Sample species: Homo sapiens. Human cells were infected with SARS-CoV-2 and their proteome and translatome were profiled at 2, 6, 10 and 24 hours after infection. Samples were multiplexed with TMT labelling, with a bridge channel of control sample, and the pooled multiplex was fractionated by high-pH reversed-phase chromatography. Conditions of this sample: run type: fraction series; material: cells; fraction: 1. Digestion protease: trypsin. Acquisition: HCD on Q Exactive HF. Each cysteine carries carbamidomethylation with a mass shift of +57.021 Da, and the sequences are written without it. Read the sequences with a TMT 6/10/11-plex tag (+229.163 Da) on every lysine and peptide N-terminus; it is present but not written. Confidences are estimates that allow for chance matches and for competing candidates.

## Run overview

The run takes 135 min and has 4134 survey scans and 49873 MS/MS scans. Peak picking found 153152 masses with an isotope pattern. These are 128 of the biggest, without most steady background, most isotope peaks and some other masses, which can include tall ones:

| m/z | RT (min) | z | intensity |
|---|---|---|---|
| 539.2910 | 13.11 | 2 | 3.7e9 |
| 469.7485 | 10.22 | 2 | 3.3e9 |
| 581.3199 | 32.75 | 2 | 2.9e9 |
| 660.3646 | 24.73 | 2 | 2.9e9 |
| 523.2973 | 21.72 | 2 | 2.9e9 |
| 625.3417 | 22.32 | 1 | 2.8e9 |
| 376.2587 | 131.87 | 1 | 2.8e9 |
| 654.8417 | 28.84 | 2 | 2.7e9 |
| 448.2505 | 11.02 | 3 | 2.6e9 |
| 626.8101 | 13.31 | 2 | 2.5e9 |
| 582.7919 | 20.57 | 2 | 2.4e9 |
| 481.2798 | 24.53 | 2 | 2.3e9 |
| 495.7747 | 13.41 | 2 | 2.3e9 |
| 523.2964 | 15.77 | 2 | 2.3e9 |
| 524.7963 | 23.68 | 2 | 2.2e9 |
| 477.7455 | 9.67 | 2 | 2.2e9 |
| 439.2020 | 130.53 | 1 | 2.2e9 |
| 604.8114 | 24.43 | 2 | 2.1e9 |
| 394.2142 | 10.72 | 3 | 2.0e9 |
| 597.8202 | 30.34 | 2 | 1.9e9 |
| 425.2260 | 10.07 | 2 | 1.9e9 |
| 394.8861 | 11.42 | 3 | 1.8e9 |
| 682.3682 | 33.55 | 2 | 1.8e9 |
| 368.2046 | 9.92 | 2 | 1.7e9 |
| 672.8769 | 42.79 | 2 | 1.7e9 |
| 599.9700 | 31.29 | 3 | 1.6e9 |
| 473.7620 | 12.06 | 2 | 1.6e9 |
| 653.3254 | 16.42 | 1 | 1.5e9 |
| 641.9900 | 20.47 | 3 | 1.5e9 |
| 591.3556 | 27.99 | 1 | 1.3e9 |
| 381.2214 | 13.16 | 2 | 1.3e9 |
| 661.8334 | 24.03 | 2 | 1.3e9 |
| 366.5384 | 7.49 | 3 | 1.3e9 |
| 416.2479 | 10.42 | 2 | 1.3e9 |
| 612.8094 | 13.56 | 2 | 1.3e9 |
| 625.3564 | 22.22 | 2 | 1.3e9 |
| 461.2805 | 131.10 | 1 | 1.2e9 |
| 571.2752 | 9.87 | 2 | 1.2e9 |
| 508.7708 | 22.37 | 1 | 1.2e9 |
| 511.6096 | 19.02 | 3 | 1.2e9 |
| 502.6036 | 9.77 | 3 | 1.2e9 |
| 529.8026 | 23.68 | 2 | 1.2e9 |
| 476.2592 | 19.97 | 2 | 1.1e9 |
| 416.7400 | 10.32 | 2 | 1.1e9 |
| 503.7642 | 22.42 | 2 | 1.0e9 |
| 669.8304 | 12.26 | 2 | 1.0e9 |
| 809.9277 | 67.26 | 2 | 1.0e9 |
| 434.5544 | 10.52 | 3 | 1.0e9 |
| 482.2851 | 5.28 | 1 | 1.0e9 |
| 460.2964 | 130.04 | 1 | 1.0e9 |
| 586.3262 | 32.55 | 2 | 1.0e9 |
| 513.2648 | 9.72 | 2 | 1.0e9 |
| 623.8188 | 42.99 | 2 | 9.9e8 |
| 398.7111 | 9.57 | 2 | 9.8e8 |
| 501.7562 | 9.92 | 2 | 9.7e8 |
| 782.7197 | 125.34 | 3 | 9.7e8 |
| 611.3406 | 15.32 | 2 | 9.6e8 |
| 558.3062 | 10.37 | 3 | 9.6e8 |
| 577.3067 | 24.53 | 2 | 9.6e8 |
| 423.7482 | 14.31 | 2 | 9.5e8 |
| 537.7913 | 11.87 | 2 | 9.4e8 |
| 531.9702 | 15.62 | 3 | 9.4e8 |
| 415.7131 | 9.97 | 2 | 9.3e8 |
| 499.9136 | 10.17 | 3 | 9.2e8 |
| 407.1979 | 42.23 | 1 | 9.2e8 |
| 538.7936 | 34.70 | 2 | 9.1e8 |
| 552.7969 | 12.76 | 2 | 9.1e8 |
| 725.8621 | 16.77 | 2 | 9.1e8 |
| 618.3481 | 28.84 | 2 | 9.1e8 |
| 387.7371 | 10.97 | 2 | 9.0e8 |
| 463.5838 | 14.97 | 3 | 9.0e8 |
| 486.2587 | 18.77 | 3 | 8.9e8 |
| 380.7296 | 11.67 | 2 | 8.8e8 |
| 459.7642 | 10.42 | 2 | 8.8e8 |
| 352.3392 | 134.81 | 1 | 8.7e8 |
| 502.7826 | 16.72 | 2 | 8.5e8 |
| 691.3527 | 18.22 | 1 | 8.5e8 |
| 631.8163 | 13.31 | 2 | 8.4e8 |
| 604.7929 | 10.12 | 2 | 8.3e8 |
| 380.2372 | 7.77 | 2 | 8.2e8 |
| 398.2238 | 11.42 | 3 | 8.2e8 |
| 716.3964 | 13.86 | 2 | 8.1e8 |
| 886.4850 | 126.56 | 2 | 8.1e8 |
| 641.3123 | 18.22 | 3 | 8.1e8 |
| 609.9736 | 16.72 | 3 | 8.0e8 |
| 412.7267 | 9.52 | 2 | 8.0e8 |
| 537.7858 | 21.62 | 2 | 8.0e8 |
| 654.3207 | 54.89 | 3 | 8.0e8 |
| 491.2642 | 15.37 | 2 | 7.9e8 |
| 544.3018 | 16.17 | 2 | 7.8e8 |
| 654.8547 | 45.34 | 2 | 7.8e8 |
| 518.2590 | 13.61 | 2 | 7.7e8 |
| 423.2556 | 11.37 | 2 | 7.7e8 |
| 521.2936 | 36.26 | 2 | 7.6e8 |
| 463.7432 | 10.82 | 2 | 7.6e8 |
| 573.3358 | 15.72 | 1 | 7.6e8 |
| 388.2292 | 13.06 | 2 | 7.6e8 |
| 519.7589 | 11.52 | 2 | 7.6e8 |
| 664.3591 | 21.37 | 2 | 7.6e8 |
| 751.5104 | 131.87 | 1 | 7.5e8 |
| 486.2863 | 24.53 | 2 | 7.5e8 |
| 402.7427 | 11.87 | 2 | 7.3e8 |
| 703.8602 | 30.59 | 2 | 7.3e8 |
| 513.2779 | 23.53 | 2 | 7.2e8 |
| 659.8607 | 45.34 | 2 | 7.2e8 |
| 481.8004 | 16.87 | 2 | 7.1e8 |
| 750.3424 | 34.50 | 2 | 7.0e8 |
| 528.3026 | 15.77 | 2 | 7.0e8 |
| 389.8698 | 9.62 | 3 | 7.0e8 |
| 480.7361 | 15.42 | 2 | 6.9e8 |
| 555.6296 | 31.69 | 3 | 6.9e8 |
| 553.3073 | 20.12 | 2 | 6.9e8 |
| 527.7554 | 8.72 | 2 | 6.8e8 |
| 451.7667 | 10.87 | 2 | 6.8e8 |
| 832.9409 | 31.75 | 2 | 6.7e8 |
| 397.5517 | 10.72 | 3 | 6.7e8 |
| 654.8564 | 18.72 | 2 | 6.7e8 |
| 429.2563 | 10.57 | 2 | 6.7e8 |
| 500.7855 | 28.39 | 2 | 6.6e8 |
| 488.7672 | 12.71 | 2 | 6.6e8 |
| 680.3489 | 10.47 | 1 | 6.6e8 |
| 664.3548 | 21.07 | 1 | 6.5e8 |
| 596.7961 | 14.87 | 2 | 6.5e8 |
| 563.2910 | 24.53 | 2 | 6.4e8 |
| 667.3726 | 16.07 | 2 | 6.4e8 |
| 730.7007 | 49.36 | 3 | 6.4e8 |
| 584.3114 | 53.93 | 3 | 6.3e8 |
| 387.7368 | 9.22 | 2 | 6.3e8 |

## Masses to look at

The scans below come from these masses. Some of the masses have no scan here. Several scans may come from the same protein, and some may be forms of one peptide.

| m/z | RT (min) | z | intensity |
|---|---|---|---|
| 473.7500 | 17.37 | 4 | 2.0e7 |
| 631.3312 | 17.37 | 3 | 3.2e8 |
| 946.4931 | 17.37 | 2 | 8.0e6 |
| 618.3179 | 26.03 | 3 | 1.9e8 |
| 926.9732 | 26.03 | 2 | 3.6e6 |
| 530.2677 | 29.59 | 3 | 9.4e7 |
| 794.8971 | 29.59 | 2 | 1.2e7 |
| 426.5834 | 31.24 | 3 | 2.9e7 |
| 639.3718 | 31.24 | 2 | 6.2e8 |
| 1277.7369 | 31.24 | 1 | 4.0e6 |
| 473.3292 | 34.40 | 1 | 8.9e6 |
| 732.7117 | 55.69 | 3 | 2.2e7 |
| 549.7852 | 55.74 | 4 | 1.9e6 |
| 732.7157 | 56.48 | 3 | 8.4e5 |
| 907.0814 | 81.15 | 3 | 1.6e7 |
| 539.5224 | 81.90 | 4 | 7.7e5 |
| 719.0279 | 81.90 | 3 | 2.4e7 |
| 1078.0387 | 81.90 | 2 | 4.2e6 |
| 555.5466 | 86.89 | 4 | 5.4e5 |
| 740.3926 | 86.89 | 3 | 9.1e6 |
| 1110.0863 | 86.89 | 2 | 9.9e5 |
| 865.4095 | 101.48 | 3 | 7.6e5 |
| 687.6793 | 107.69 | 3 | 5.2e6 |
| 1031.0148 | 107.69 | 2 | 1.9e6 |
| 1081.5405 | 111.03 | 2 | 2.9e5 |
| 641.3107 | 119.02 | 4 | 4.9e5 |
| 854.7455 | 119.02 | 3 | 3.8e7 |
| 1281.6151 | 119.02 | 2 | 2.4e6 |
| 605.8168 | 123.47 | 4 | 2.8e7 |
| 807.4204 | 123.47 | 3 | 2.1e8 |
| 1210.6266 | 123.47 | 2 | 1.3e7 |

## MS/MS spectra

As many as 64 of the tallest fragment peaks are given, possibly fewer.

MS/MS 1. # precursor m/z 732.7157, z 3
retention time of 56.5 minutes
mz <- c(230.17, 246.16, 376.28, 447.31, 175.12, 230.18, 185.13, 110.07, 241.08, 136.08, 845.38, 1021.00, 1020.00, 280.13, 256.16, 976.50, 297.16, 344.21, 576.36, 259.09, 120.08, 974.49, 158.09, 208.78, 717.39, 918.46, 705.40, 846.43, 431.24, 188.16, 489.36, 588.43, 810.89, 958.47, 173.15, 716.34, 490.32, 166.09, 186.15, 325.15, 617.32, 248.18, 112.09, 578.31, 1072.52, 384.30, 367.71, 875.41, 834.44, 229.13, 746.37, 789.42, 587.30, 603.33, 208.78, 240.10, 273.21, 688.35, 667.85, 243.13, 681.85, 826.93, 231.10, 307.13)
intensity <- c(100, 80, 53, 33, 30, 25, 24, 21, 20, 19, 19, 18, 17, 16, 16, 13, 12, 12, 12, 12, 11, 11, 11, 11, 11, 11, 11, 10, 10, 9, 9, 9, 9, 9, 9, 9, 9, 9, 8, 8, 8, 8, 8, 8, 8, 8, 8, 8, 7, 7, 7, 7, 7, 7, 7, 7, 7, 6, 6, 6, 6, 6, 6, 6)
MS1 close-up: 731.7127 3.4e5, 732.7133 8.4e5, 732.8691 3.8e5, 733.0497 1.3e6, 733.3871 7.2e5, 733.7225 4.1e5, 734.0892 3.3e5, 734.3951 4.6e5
Fragment matches: 112.09 = immonium R-NH3 | 120.08 = immonium F | 230.17 = cleaved tag | 344.21 = b1 | 367.71 = b4 2+ | 376.28 = y1 | 431.24 = b2 | 447.31 = y2 | 576.36 = y3 | 578.31 = b3 | 617.32 = b8 2+ | 681.85 = b9 2+ | 705.40 = y4 | 717.39 = b4-NH3 | 746.37 = b10 2+ | 810.89 = b11 2+ | 834.44 = y5 | 846.43 = b5-NH3 | 875.41 = b12 2+ | 974.49 = b6-NH3
Hits:
  NSFREQLEEEEEAK, 99%
From: Myosin-9 (MYH9, P35579)

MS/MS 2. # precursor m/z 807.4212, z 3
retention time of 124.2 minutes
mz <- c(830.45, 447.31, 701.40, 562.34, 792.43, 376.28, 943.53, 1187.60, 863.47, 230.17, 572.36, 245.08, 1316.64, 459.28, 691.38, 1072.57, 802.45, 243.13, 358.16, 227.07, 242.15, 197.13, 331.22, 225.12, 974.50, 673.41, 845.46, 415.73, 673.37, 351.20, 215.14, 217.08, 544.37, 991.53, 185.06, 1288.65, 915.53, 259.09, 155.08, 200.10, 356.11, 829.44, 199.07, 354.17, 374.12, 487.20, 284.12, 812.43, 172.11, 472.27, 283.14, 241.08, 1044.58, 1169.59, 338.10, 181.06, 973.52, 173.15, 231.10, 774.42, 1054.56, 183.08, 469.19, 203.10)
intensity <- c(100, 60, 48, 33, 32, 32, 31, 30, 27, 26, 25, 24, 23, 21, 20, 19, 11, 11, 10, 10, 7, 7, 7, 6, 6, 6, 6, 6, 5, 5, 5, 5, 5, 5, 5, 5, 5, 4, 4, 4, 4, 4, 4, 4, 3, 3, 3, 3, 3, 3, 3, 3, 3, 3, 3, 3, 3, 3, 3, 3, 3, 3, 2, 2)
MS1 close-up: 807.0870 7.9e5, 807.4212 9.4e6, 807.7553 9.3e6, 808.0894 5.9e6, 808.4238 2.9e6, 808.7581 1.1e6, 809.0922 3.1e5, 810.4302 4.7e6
Fragment matches: 172.11 = internal-QA-CO | 200.10 = internal-QA | 203.10 = internal-TE-CO | 215.14 = internal-LE-CO | 217.08 = internal-ED-CO | 225.12 = internal-LE-H2O | 227.07 = internal-ED-H2O | 230.17 = cleaved tag | 231.10 = internal-TE | 241.08 = internal-EE-H2O | 242.15 = internal-QL | 243.13 = internal-LE | 245.08 = internal-ED | 259.09 = internal-EE | 331.22 = b1 | 356.11 = internal-EDE-H2O | 358.16 = internal-LED | 374.12 = internal-EDE | 376.28 = y1 | 447.31 = y2 | 459.28 = b2 | 487.20 = internal-ELED | 544.37 = a3 | 562.34 = y3 | 572.36 = b3 | 673.37 = y4-H2O | 673.41 = a4 | 691.38 = y4 | 701.40 = b4 | 774.42 = y5-H2O | 792.43 = y5 | 802.45 = a5 | 812.43 = b5-H2O | 830.45 = b5 | 845.46 = y6-H2O | 863.47 = y6 | 915.53 = a6 | 943.53 = b6 | 973.52 = y7-H2O | 974.50 = y7-NH3 | 991.53 = y7 | 1044.58 = a7 | 1054.56 = b7-H2O | 1072.57 = b7 | 1169.59 = b8-H2O | 1187.60 = b8 | 1288.65 = a9 | 1316.64 = b9
Hits:
  TQLEELEDELQATEDAK, 99%
From: Myosin-9 (MYH9, P35579) (or a close relative)

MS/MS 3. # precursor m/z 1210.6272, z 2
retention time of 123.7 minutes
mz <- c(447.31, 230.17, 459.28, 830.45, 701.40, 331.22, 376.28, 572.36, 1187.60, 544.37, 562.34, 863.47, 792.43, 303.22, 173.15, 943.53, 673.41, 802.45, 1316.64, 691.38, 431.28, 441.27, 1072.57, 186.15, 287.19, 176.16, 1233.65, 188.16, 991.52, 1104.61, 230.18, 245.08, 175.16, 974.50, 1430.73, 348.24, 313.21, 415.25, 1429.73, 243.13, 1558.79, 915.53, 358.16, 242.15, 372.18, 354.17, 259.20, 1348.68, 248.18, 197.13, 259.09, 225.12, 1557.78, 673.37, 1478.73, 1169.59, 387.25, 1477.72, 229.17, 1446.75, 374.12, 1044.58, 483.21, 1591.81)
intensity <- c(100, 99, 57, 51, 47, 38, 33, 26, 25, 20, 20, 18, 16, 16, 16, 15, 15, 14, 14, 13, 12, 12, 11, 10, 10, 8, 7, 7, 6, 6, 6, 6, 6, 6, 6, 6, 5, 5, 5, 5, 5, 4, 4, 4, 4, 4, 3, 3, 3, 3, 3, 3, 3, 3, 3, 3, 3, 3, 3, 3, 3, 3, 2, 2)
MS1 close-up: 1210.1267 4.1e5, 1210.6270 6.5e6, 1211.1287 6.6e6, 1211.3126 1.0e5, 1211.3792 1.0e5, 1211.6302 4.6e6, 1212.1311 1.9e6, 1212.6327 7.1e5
Same neutral mass as scan 2, at another charge and at about the same time. The peaks in common include that scan's b9, y1, y2, y3, y4, y5, y6 and y7.
Fragment matches: 225.12 = internal-LE-H2O | 230.17 = cleaved tag | 242.15 = internal-QL | 243.13 = internal-LE | 245.08 = internal-ED | 259.09 = internal-EE | 303.22 = a1 | 331.22 = b1 | 354.17 = internal-LEE-H2O | 358.16 = internal-LED | 372.18 = internal-LEE | 374.12 = internal-EDE | 376.28 = y1 | 431.28 = a2 | 441.27 = b2-H2O | 447.31 = y2 | 459.28 = b2 | 544.37 = a3 | 562.34 = y3 | 572.36 = b3 | 673.37 = y4-H2O | 673.41 = a4 | 691.38 = y4 | 701.40 = b4 | 792.43 = y5 | 802.45 = a5 | 830.45 = b5 | 863.47 = y6 | 915.53 = a6 | 943.53 = b6 | 974.50 = y7-NH3 | 991.52 = y7 | 1044.58 = a7 | 1072.57 = b7 | 1104.61 = y8 | 1169.59 = b8-H2O | 1187.60 = b8 | 1233.65 = y9 | 1316.64 = b9 | 1348.68 = y10 | 1429.73 = b10 | 1430.73 = b10 isotope | 1477.72 = y11 | 1478.73 = y11 isotope | 1557.78 = b11 | 1558.79 = b11 isotope
Hits:
  TQLEELEDELQATEDAK, 99%
From: Myosin-9 (MYH9, P35579) (or a close relative)

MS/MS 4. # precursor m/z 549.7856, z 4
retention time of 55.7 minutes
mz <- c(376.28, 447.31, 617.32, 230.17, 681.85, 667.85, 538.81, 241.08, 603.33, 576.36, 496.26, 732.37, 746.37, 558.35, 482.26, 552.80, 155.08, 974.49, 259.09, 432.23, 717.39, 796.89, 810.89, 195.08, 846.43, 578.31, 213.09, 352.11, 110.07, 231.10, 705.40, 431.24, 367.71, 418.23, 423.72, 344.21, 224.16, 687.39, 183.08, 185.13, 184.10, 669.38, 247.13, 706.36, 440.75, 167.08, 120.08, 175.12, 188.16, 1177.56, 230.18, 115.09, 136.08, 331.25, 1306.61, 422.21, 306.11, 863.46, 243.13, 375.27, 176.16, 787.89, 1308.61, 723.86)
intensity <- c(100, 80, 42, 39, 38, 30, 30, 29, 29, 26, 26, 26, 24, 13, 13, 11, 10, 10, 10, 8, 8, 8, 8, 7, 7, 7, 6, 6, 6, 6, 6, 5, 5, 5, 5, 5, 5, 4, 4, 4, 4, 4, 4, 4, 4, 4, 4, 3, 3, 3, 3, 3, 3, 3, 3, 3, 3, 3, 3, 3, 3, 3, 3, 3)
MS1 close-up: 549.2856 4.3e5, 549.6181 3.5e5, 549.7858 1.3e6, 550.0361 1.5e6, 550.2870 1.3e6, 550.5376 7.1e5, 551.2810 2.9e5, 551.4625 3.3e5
The same neutral mass as scan 1, at another charge. Shared peaks include scan 1's b8 2+, b9 2+, b10 2+, b11 2+, y1, y2, y3 and y4.
Fragment matches: 120.08 = immonium F | 224.16 = y2 2+ | 230.17 = cleaved tag | 231.10 = internal-EE-CO | 241.08 = internal-EE-H2O | 243.13 = internal-LE | 259.09 = internal-EE | 344.21 = b1 | 367.71 = b4 2+ | 376.28 = y1 | 423.72 = b5-NH3 2+ | 431.24 = b2 | 432.23 = b5 2+ | 447.31 = y2 | 496.26 = b6 2+ | 552.80 = b7 2+ | 558.35 = y3-H2O | 576.36 = y3 | 578.31 = b3 | 617.32 = b8 2+ | 681.85 = b9 2+ | 687.39 = y4-H2O | 705.40 = y4 | 717.39 = b4-NH3 | 746.37 = b10 2+ | 810.89 = b11 2+ | 846.43 = b5-NH3 | 863.46 = b5 | 974.49 = b6-NH3
Hits:
  NSFREQLEEEEEAK, 99%
From: Myosin-9 (MYH9, P35579)

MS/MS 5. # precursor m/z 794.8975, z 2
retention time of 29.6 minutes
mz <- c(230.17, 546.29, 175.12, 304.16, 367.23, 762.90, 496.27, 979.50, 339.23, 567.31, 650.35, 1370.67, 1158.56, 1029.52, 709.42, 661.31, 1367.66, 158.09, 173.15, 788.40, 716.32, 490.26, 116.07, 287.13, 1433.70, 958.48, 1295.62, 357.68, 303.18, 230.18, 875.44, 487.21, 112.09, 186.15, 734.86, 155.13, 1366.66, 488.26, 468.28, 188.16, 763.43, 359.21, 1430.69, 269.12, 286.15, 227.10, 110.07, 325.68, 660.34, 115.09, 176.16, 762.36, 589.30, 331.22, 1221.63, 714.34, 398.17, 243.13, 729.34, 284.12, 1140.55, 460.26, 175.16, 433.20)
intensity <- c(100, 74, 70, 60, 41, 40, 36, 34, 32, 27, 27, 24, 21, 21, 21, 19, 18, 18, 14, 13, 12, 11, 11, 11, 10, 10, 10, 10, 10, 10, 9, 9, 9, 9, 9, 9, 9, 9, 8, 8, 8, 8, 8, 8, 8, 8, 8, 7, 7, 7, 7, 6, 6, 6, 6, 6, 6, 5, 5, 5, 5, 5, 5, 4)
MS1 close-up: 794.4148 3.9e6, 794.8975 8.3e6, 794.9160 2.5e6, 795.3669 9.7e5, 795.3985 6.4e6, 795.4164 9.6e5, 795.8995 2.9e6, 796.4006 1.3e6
Fragment matches: 110.07 = immonium H | 112.09 = immonium R-NH3 | 158.09 = y1-NH3 | 175.12 = y1 | 230.17 = cleaved tag | 243.13 = internal-LE | 286.15 = y2-H2O | 287.13 = y2-NH3 | 304.16 = y2 | 339.23 = a1 | 367.23 = b1 | 433.20 = y3 | 468.28 = a2 | 496.27 = b2 | 546.29 = y4 | 567.31 = b3 | 650.35 = b4-CH4SO | 661.31 = y5 | 714.34 = b4 | 762.36 = y6 | 762.90 = precursor-CH4SO 2+ | 763.43 = b5-CH4SO | 875.44 = y7 | 958.48 = y8-CH4SO | 979.50 = b7-CH4SO | 1029.52 = y9-CH4SO | 1158.56 = y10-CH4SO | 1221.63 = b9-CH4SO
Hits:
  HEAM[+15.9949]ITDLEER, 99%
From: Myosin-9 (MYH9, P35579)
Likely co-fragmented peptide: EETAQLTGPEAGR/2 at m/z 794.41, with 303.18 = y3 | 488.26 = b2 | 589.30 = b3 | 660.34 = b4 | 788.40 = b5

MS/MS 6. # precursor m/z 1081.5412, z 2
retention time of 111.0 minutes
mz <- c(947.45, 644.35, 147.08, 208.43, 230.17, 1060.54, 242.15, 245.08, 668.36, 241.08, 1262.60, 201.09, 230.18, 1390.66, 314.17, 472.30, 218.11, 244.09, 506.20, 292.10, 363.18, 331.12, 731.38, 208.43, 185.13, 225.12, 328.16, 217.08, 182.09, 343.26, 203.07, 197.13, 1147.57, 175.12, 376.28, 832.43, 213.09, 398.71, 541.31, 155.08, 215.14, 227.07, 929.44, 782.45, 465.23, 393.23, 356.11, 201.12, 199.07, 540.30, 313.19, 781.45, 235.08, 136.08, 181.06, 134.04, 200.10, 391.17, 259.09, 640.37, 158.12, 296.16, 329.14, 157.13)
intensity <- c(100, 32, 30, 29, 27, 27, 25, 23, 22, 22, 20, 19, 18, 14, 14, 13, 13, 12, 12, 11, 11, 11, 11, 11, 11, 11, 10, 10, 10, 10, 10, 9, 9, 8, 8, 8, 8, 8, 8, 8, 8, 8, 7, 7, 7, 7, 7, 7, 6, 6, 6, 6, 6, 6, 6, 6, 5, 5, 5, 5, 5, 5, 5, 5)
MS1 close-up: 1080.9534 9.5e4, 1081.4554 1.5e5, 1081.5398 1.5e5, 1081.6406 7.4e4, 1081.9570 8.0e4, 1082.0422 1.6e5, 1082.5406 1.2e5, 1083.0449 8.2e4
Fragment matches: 147.08 = y1 | 200.10 = y2-H2O | 201.09 = y2-NH3 | 218.11 = y2 | 230.17 = cleaved tag | 296.16 = internal-IAE-H2O | 313.19 = internal-QIA | 314.17 = internal-IAE | 328.16 = y3-H2O | 329.14 = y3-NH3 | 331.12 = internal-SDQ | 472.30 = b2 | 644.35 = b4 | 731.38 = b5 | 832.43 = b6 | 929.44 = b7-H2O | 947.45 = b7 | 1060.54 = b8 | 1147.57 = b9 | 1262.60 = b10 | 1390.66 = b11
Hits:
  LEGDSTDLSDQIAELQAQ, 99%
From: Myosin-9 (MYH9, P35579)

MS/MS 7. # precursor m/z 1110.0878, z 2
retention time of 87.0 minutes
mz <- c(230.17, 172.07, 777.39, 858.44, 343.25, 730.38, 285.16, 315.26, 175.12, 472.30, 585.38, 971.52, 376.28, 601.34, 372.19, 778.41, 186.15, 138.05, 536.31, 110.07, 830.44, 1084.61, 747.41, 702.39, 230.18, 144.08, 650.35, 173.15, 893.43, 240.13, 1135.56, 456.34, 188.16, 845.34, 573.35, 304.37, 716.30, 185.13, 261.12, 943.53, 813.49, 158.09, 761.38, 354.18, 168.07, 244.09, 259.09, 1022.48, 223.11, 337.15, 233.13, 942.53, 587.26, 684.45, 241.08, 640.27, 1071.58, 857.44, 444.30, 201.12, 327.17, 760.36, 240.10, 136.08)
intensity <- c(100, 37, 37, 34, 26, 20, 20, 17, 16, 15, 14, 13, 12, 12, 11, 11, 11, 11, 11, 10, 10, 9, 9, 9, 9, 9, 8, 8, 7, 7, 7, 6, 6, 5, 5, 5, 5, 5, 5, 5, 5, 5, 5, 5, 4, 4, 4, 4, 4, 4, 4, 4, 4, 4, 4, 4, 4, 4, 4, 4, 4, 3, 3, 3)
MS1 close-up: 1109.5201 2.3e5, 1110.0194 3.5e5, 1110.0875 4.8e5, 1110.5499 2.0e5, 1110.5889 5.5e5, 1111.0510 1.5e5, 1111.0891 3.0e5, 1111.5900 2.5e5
Fragment matches: 230.17 = cleaved tag | 315.26 = a1 | 343.25 = b1 | 376.28 = y1 | 444.30 = a2 | 472.30 = b2 | 536.31 = y2 | 573.35 = a3 | 601.34 = b3 | 650.35 = y3 | 702.39 = a4 | 730.38 = b4 | 761.38 = y4-NH3 | 778.41 = y4 | 830.44 = a5 | 858.44 = b5 | 893.43 = y5 | 943.53 = a6 | 971.52 = b6 | 1022.48 = y6 | 1084.61 = b7 | 1135.56 = y7
Hits:
  LEEEQIILEDQNCK, 99%
From: Myosin-9 (MYH9, P35579)

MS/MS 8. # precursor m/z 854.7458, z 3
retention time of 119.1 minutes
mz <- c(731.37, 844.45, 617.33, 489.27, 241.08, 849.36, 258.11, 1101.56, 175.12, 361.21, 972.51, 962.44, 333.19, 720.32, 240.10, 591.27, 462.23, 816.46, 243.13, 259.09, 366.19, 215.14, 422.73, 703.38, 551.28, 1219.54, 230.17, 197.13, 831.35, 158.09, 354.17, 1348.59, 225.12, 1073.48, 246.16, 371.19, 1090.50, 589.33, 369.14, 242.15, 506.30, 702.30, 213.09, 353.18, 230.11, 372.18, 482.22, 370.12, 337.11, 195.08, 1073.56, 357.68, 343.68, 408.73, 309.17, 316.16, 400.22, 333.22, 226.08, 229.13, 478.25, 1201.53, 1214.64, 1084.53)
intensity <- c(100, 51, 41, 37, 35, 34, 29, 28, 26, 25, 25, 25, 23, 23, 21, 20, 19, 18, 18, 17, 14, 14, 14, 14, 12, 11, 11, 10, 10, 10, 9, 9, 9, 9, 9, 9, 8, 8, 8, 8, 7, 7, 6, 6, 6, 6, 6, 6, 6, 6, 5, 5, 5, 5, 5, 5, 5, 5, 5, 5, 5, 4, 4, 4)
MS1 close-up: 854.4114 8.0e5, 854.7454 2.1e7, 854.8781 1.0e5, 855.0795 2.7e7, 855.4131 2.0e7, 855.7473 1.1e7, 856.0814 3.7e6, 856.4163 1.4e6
Fragment matches: 158.09 = y1-NH3 | 175.12 = y1 | 215.14 = internal-EL-CO | 225.12 = internal-EL-H2O | 229.13 = y2-NH3 | 230.11 = internal-QE-CO | 230.17 = cleaved tag | 240.10 = internal-QE-H2O | 241.08 = internal-EE-H2O | 242.15 = internal-IQ | 243.13 = internal-EL | 246.16 = y2 | 258.11 = internal-QE | 259.09 = internal-EE | 316.16 = y3-NH3 | 333.19 = y3 | 333.22 = a1 | 353.18 = internal-IQE-H2O | 354.17 = internal-ELE-H2O | 361.21 = b1 | 371.19 = internal-IQE | 372.18 = internal-ELE | 462.23 = y4 | 489.27 = b2 | 589.33 = a3 | 591.27 = y5 | 617.33 = b3 | 702.30 = y6-H2O | 703.38 = a4 | 720.32 = y6 | 731.37 = b4 | 816.46 = a5 | 831.35 = y7-H2O | 844.45 = b5 | 849.36 = y7 | 962.44 = y8 | 972.51 = b6 | 1073.48 = y9-NH3 | 1073.56 = a7 | 1084.53 = b7-NH3 | 1090.50 = y9 | 1101.56 = b7 | 1201.53 = y10-H2O | 1214.64 = b8 | 1219.54 = y10 | 1348.59 = y11
Hits:
  MQQNIQELEEQLEEEESAR, 99%
From: Myosin-9 (MYH9, P35579)

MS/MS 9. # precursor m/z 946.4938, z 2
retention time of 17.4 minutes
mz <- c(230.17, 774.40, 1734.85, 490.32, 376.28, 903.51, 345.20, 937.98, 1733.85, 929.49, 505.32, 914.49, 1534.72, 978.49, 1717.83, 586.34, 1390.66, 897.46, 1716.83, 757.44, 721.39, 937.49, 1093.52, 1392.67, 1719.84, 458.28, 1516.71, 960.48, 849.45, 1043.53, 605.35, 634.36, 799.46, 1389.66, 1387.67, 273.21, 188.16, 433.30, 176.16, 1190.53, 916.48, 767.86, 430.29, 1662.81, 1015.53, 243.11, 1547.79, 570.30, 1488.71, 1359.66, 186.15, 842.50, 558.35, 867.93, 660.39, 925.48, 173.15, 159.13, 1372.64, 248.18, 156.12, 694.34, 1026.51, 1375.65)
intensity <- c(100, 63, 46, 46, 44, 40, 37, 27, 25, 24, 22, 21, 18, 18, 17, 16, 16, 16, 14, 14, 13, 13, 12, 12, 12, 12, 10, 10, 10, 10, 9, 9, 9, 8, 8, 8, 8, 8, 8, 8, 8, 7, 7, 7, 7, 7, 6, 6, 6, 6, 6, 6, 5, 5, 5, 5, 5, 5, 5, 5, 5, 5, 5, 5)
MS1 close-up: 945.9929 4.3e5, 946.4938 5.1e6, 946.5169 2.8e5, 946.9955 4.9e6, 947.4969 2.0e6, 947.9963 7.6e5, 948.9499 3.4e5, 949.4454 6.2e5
Fragment matches: 230.17 = cleaved tag | 345.20 = b1 | 376.28 = y1 | 430.29 = a2 | 458.28 = b2 | 505.32 = y2 | 558.35 = a3 | 586.34 = b3 | 634.36 = y3 | 694.34 = b10 2+ | 721.39 = y4 | 774.40 = y11 2+ | 799.46 = b5 | 849.45 = y5 | 897.46 = b6-NH3 | 914.49 = b6 | 937.49 = precursor-H2O 2+ | 937.98 = precursor-NH3 2+ | 960.48 = y6-H2O | 978.49 = y6 | 1015.53 = a7 | 1026.51 = b7-NH3 | 1043.53 = b7 | 1093.52 = y7 | 1359.66 = a10 | 1387.67 = b10 | 1488.71 = a11 | 1516.71 = b11 | 1547.79 = y11
Hits:
  DLQGRDEQSEEK, 99%
From: Myosin-9 (MYH9, P35579)

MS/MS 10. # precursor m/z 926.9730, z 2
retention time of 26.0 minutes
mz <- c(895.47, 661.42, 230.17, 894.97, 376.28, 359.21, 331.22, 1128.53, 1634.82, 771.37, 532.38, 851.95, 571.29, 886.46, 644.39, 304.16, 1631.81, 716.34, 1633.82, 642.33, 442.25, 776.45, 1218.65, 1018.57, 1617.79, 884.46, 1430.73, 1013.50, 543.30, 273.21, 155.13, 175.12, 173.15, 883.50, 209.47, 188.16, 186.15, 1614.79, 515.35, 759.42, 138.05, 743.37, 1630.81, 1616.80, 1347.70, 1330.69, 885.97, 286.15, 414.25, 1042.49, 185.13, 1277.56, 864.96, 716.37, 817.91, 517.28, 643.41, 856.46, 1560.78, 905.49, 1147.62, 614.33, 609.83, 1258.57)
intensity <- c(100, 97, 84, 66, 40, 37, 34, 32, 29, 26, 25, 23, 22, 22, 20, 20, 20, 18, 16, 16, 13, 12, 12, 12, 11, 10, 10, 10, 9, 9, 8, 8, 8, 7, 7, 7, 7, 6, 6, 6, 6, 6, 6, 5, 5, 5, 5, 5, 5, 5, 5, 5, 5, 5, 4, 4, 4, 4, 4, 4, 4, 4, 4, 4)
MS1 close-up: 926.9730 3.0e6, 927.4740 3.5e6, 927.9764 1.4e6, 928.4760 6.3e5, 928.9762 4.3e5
Fragment matches: 230.17 = cleaved tag | 331.22 = a1 | 359.21 = b1 | 376.28 = y1 | 442.25 = b2-CH4SO | 515.35 = y2-NH3 | 532.38 = y2 | 571.29 = b3-CH4SO | 609.83 = y8 2+ | 642.33 = b4-CH4SO | 643.41 = y3-H2O | 644.39 = y3-NH3 | 661.42 = y3 | 759.42 = y4-NH3 | 771.37 = b5-CH4SO | 776.45 = y4 | 884.46 = b6-CH4SO | 894.97 = precursor-CH4SO 2+ | 895.47 = precursor-CH4SO 2+ isotope | 905.49 = y5 | 1013.50 = b7-CH4SO | 1018.57 = y6 | 1128.53 = b8-CH4SO | 1147.62 = y7 | 1218.65 = y8 | 1347.70 = y9 | 1430.73 = y10-CH4SO
Hits:
  EM[+15.9949]EAELEDERK, 99%
From: Myosin-9 (MYH9, P35579)

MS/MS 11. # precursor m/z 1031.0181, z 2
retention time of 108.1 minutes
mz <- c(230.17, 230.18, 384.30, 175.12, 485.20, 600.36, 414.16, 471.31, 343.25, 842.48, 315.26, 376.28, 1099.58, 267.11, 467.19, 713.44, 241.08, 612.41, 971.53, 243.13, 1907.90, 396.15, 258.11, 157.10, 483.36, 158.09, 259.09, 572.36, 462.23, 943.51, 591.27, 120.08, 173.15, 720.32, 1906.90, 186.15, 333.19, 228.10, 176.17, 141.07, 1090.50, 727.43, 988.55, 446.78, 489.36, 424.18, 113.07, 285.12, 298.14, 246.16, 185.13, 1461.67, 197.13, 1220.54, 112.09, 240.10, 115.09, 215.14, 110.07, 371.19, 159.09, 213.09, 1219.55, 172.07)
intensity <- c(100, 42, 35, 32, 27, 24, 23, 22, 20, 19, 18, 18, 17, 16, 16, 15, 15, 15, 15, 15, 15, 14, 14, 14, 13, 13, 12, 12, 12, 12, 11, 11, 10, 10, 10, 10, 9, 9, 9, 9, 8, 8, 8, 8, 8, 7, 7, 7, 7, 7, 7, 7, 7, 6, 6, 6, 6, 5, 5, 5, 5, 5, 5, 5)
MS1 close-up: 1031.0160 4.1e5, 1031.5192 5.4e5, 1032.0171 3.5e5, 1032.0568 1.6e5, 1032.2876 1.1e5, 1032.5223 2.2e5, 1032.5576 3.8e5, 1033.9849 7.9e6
Compared with scan 8, this peptide measures about 501.19 Da lighter. Shared peaks include scan 8's y1, y2, y3, y4, y5, y6, y9 and y10. Shifted by that mass: that scan's b5 to 343.25 (b1 here), b6 to 471.31 (b2 here), b7 to 600.36 (b3 here), b8 to 713.44 (b4 here).
Fragment matches: 112.09 = immonium R-NH3 | 158.09 = y1-NH3 | 175.12 = y1 | 230.17 = cleaved tag | 246.16 = y2 | 315.26 = a1 | 333.19 = y3 | 343.25 = b1 | 371.19 = internal-QEL | 462.23 = y4 | 471.31 = b2 | 572.36 = a3 | 591.27 = y5 | 600.36 = b3 | 713.44 = b4 | 720.32 = y6 | 842.48 = b5 | 971.53 = b6 | 1090.50 = y9 | 1099.58 = b7 | 1219.55 = y10 | 1220.54 = y10 isotope | 1461.67 = y12
Hits:
  IQELEEQLEEEESAR, 99%
From: Myosin-9 (MYH9, P35579)

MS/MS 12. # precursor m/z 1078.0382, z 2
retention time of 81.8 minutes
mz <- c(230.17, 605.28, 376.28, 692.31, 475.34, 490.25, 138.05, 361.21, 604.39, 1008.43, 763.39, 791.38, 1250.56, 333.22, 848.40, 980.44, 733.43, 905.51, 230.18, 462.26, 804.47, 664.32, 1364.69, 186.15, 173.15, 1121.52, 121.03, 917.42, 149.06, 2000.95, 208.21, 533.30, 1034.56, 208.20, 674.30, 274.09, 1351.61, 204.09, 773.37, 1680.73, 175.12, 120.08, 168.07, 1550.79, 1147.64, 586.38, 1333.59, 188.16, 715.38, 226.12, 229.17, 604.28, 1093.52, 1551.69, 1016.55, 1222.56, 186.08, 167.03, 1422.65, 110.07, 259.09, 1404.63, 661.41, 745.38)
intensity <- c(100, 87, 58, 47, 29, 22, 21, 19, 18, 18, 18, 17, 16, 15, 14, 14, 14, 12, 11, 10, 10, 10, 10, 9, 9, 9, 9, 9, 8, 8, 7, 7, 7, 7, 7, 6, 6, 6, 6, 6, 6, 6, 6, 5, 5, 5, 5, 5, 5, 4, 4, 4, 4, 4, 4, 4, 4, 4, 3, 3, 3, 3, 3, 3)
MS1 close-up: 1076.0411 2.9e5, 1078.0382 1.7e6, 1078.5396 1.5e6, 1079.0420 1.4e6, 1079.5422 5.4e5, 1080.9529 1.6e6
Fragment matches: 230.17 = cleaved tag | 259.09 = internal-EE | 333.22 = a1 | 361.21 = b1 | 376.28 = y1 | 462.26 = a2 | 475.34 = y2 | 490.25 = b2 | 586.38 = y3-H2O | 604.39 = y3 | 605.28 = b3 | 664.32 = a4 | 674.30 = b4-H2O | 692.31 = b4 | 733.43 = y4 | 763.39 = a5 | 773.37 = b5-H2O | 791.38 = b5 | 804.47 = y5 | 848.40 = b6 | 905.51 = y6 | 980.44 = a7 | 1008.43 = b7 | 1016.55 = y7-H2O | 1034.56 = y7 | 1093.52 = a8 | 1121.52 = b8 | 1147.64 = y8 | 1222.56 = a9 | 1250.56 = b9 | 1333.59 = b10-H2O | 1351.61 = b10 | 1364.69 = y10 | 1404.63 = b11-H2O | 1422.65 = b11 | 1550.79 = y12 | 1551.69 = b12 | 1680.73 = b13
Hits:
  MEDSVGCLETAEEVK, 99%
From: Myosin-9 (MYH9, P35579)

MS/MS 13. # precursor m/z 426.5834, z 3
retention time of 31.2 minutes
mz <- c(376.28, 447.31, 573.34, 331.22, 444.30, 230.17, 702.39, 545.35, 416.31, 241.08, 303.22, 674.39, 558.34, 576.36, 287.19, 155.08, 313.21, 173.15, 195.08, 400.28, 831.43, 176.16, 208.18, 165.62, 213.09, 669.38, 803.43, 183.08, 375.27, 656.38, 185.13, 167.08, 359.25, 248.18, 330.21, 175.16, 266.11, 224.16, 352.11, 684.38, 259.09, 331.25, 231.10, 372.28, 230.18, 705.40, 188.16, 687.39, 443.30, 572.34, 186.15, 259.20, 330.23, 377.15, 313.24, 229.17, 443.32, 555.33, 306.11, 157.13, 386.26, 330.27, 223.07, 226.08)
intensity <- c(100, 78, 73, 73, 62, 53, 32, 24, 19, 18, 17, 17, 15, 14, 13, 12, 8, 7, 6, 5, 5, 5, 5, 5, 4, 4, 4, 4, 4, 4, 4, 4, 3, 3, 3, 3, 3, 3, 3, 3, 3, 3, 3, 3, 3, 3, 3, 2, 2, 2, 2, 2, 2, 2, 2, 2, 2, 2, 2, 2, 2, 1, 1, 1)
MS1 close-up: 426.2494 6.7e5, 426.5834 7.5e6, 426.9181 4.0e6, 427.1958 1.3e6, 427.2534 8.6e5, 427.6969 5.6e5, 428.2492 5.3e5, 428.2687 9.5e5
Fragment matches: 224.16 = y2 2+ | 230.17 = cleaved tag | 231.10 = internal-EE-CO | 241.08 = internal-EE-H2O | 259.09 = internal-EE | 303.22 = a1 | 331.22 = b1 | 359.25 = y1-NH3 | 376.28 = y1 | 416.31 = a2 | 444.30 = b2 | 447.31 = y2 | 545.35 = a3 | 555.33 = b3-H2O | 558.34 = y3-H2O | 573.34 = b3 | 576.36 = y3 | 674.39 = a4 | 684.38 = b4-H2O | 687.39 = y4-H2O | 702.39 = b4 | 705.40 = y4 | 803.43 = a5 | 831.43 = b5
Hits:
  TLEEEAK, 99%
From: Myosin-9 (MYH9, P35579)

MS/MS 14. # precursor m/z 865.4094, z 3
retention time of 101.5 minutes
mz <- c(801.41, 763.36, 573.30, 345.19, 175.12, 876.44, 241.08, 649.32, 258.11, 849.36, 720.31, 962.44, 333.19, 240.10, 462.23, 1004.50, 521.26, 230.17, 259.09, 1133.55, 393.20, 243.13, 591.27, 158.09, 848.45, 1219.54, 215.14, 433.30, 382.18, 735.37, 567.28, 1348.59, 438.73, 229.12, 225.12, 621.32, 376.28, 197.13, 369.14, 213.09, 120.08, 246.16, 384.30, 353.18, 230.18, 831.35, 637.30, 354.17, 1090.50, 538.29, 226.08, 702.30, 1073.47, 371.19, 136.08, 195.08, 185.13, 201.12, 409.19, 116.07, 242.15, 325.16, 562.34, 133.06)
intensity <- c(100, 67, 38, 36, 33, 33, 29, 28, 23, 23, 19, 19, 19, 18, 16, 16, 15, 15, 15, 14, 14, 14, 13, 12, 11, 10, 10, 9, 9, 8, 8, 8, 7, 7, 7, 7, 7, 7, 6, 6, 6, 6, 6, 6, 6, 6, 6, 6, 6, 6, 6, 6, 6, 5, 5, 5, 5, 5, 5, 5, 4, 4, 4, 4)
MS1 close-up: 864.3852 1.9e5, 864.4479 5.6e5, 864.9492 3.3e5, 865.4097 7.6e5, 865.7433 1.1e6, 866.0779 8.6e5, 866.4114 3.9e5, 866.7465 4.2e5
Against scan 8, the neutral mass is about 31.99 Da heavier. Recurring here: scan 8's y4, y5, y6, y7, y8, y9, y10 and y11. Moved by the same mass: that scan's b1 to 393.20, b2 to 521.26, b3 to 649.32, b4 to 763.36, b5 to 876.44.
Fragment matches: 158.09 = y1-NH3 | 175.12 = y1 | 215.14 = internal-EL-CO | 225.12 = internal-EL-H2O | 230.17 = cleaved tag | 240.10 = internal-QE-H2O | 241.08 = internal-EE-H2O | 242.15 = internal-IQ | 243.13 = internal-EL | 246.16 = y2 | 258.11 = internal-QE | 259.09 = internal-EE | 333.19 = y3 | 353.18 = internal-IQE-H2O | 371.19 = internal-IQE | 393.20 = b1 | 462.23 = y4 | 521.26 = b2 | 591.27 = y5 | 621.32 = a3 | 649.32 = b3 | 702.30 = y6-H2O | 720.31 = y6 | 735.37 = a4 | 763.36 = b4 | 831.35 = y7-H2O | 848.45 = a5 | 849.36 = y7 | 876.44 = b5 | 962.44 = y8 | 1004.50 = b6 | 1073.47 = y9-NH3 | 1090.50 = y9 | 1133.55 = b7 | 1219.54 = y10 | 1348.59 = y11
Hits:
  M[+31.9898]QQNIQELEEQLEEEESAR, 90%
From: Myosin-9 (MYH9, P35579)

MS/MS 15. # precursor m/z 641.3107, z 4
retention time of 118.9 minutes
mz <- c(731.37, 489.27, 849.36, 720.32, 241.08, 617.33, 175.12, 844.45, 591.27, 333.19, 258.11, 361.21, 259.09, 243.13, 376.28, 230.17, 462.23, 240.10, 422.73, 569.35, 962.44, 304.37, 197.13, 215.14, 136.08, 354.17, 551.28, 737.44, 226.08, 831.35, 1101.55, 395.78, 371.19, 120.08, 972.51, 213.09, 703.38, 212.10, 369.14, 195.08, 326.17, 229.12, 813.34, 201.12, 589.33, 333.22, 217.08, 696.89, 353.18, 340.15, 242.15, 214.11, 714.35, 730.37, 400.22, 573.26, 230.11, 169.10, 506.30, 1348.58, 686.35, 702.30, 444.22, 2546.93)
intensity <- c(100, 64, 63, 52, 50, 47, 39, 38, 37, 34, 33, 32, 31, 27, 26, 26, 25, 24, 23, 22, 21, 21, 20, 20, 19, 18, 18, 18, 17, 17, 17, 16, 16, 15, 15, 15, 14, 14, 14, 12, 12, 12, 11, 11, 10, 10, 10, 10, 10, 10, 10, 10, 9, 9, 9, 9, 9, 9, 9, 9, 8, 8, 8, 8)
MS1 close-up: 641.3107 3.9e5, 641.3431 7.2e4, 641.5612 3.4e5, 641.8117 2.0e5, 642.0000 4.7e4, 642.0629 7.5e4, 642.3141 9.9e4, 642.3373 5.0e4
Same neutral mass as scan 8, at another charge and at about the same time. The peaks in common include that scan's y1, y3, y4, y5, y6, y7, y8 and y11.
Fragment matches: 175.12 = y1 | 215.14 = internal-EL-CO | 217.08 = internal-ES | 230.11 = internal-QE-CO | 230.17 = cleaved tag | 240.10 = internal-QE-H2O | 241.08 = internal-EE-H2O | 242.15 = internal-IQ | 243.13 = internal-EL | 258.11 = internal-QE | 259.09 = internal-EE | 333.19 = y3 | 333.22 = a1 | 353.18 = internal-IQE-H2O | 361.21 = b1 | 371.19 = internal-IQE | 444.22 = y4-H2O | 462.23 = y4 | 489.27 = b2 | 573.26 = y5-H2O | 589.33 = a3 | 591.27 = y5 | 617.33 = b3 | 702.30 = y6-H2O | 703.38 = a4 | 714.35 = b4-NH3 | 720.32 = y6 | 731.37 = b4 | 831.35 = y7-H2O | 844.45 = b5 | 849.36 = y7 | 962.44 = y8 | 972.51 = b6 | 1101.55 = b7 | 1348.58 = y11
Hits:
  MQQNIQELEEQLEEEESAR, 99%
From: Myosin-9 (MYH9, P35579)

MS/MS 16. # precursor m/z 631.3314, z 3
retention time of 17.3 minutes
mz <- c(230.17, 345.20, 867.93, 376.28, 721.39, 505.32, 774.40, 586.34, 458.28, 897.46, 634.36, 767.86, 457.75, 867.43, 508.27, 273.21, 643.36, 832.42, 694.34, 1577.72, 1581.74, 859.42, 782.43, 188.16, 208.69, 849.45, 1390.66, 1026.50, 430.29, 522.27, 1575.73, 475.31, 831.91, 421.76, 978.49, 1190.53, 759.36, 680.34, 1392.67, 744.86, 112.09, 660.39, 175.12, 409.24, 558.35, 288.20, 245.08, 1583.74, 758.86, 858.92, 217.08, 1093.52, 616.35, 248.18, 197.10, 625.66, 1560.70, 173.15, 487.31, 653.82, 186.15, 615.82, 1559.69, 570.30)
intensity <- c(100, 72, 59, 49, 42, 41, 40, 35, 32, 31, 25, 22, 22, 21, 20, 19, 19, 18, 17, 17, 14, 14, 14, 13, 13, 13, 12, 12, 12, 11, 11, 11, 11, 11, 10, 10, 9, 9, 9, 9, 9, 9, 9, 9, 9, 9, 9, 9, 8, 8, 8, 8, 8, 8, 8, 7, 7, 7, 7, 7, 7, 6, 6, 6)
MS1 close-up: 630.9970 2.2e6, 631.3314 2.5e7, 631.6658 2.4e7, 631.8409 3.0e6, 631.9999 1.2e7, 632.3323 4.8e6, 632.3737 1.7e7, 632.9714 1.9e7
The same neutral mass as scan 9, in a different charge state and at about the same time. Shared peaks include that scan's y1, y2, y3, y4, y5, y6, y7 and y11 2+.
Fragment matches: 112.09 = immonium R-NH3 | 217.08 = internal-SE | 230.17 = cleaved tag | 245.08 = internal-DE | 345.20 = b1 | 376.28 = y1 | 430.29 = a2 | 457.75 = b6 2+ | 458.28 = b2 | 487.31 = y2-H2O | 505.32 = y2 | 522.27 = b7 2+ | 558.35 = a3 | 586.34 = b3 | 616.35 = y3-H2O | 625.66 = precursor-NH3 3+ | 634.36 = y3 | 643.36 = b4 | 653.82 = y9 2+ | 694.34 = b10 2+ | 721.39 = y4 | 758.86 = b11 2+ | 759.36 = b11 2+ isotope | 774.40 = y11 2+ | 782.43 = b5-NH3 | 832.42 = y5-NH3 | 849.45 = y5 | 897.46 = b6-NH3 | 978.49 = y6 | 1026.50 = b7-NH3 | 1093.52 = y7
Hits:
  DLQGRDEQSEEK, 99%
From: Myosin-9 (MYH9, P35579)

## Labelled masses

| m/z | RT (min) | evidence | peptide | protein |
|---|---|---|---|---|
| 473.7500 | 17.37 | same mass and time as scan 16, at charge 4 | DLQGRDEQSEEK | MYH9 |
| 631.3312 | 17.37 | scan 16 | DLQGRDEQSEEK | MYH9 |
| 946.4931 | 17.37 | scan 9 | DLQGRDEQSEEK | MYH9 |
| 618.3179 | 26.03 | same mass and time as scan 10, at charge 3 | EM[+15.9949]EAELEDERK | MYH9 |
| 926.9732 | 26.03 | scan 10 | EM[+15.9949]EAELEDERK | MYH9 |
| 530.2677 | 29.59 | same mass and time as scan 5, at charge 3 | HEAM[+15.9949]ITDLEER | MYH9 |
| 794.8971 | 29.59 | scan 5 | HEAM[+15.9949]ITDLEER | MYH9 |
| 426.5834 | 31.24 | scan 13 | TLEEEAK | MYH9 |
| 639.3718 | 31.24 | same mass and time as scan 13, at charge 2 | TLEEEAK | MYH9 |
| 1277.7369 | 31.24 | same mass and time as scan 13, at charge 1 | TLEEEAK | MYH9 |
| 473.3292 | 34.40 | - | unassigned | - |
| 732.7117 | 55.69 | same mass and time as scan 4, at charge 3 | NSFREQLEEEEEAK | MYH9 |
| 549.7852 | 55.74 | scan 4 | NSFREQLEEEEEAK | MYH9 |
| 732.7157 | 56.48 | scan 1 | NSFREQLEEEEEAK | MYH9 |
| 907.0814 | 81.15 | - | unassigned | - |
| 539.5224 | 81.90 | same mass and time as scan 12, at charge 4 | MEDSVGCLETAEEVK | MYH9 |
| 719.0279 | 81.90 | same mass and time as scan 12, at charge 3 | MEDSVGCLETAEEVK | MYH9 |
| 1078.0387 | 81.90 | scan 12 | MEDSVGCLETAEEVK | MYH9 |
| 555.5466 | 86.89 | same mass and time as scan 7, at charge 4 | LEEEQIILEDQNCK | MYH9 |
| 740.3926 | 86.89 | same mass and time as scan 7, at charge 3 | LEEEQIILEDQNCK | MYH9 |
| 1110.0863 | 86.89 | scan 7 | LEEEQIILEDQNCK | MYH9 |
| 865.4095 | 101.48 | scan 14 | M[+31.9898]QQNIQELEEQLEEEESAR | MYH9 |
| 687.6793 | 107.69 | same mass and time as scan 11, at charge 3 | IQELEEQLEEEESAR | MYH9 |
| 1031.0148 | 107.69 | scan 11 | IQELEEQLEEEESAR | MYH9 |
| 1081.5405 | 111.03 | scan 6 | LEGDSTDLSDQIAELQAQ | MYH9 |
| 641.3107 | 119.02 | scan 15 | MQQNIQELEEQLEEEESAR | MYH9 |
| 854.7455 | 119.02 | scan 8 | MQQNIQELEEQLEEEESAR | MYH9 |
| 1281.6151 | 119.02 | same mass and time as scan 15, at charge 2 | MQQNIQELEEQLEEEESAR | MYH9 |
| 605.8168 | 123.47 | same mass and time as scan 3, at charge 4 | TQLEELEDELQATEDAK | MYH9 (or a close relative) |
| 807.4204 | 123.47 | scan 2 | TQLEELEDELQATEDAK | MYH9 (or a close relative) |
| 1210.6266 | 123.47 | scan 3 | TQLEELEDELQATEDAK | MYH9 (or a close relative) |

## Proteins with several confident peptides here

- Scans 1, 2, 3, 4, 5, 6, 7, 8, 9, 10, 11, 12, 13, 14, 15 and 16: 11 peptides of Myosin-9 (MYH9, P35579). These scans cover residues 941-959, 976-989, 1025-1035, 1053-1070, 1175-1181, 1339-1352, 1373-1387, 1539-1555, 1572-1583 and 1593-1603 of its 1960 residues. 1 of the peptides could also come from a close relative.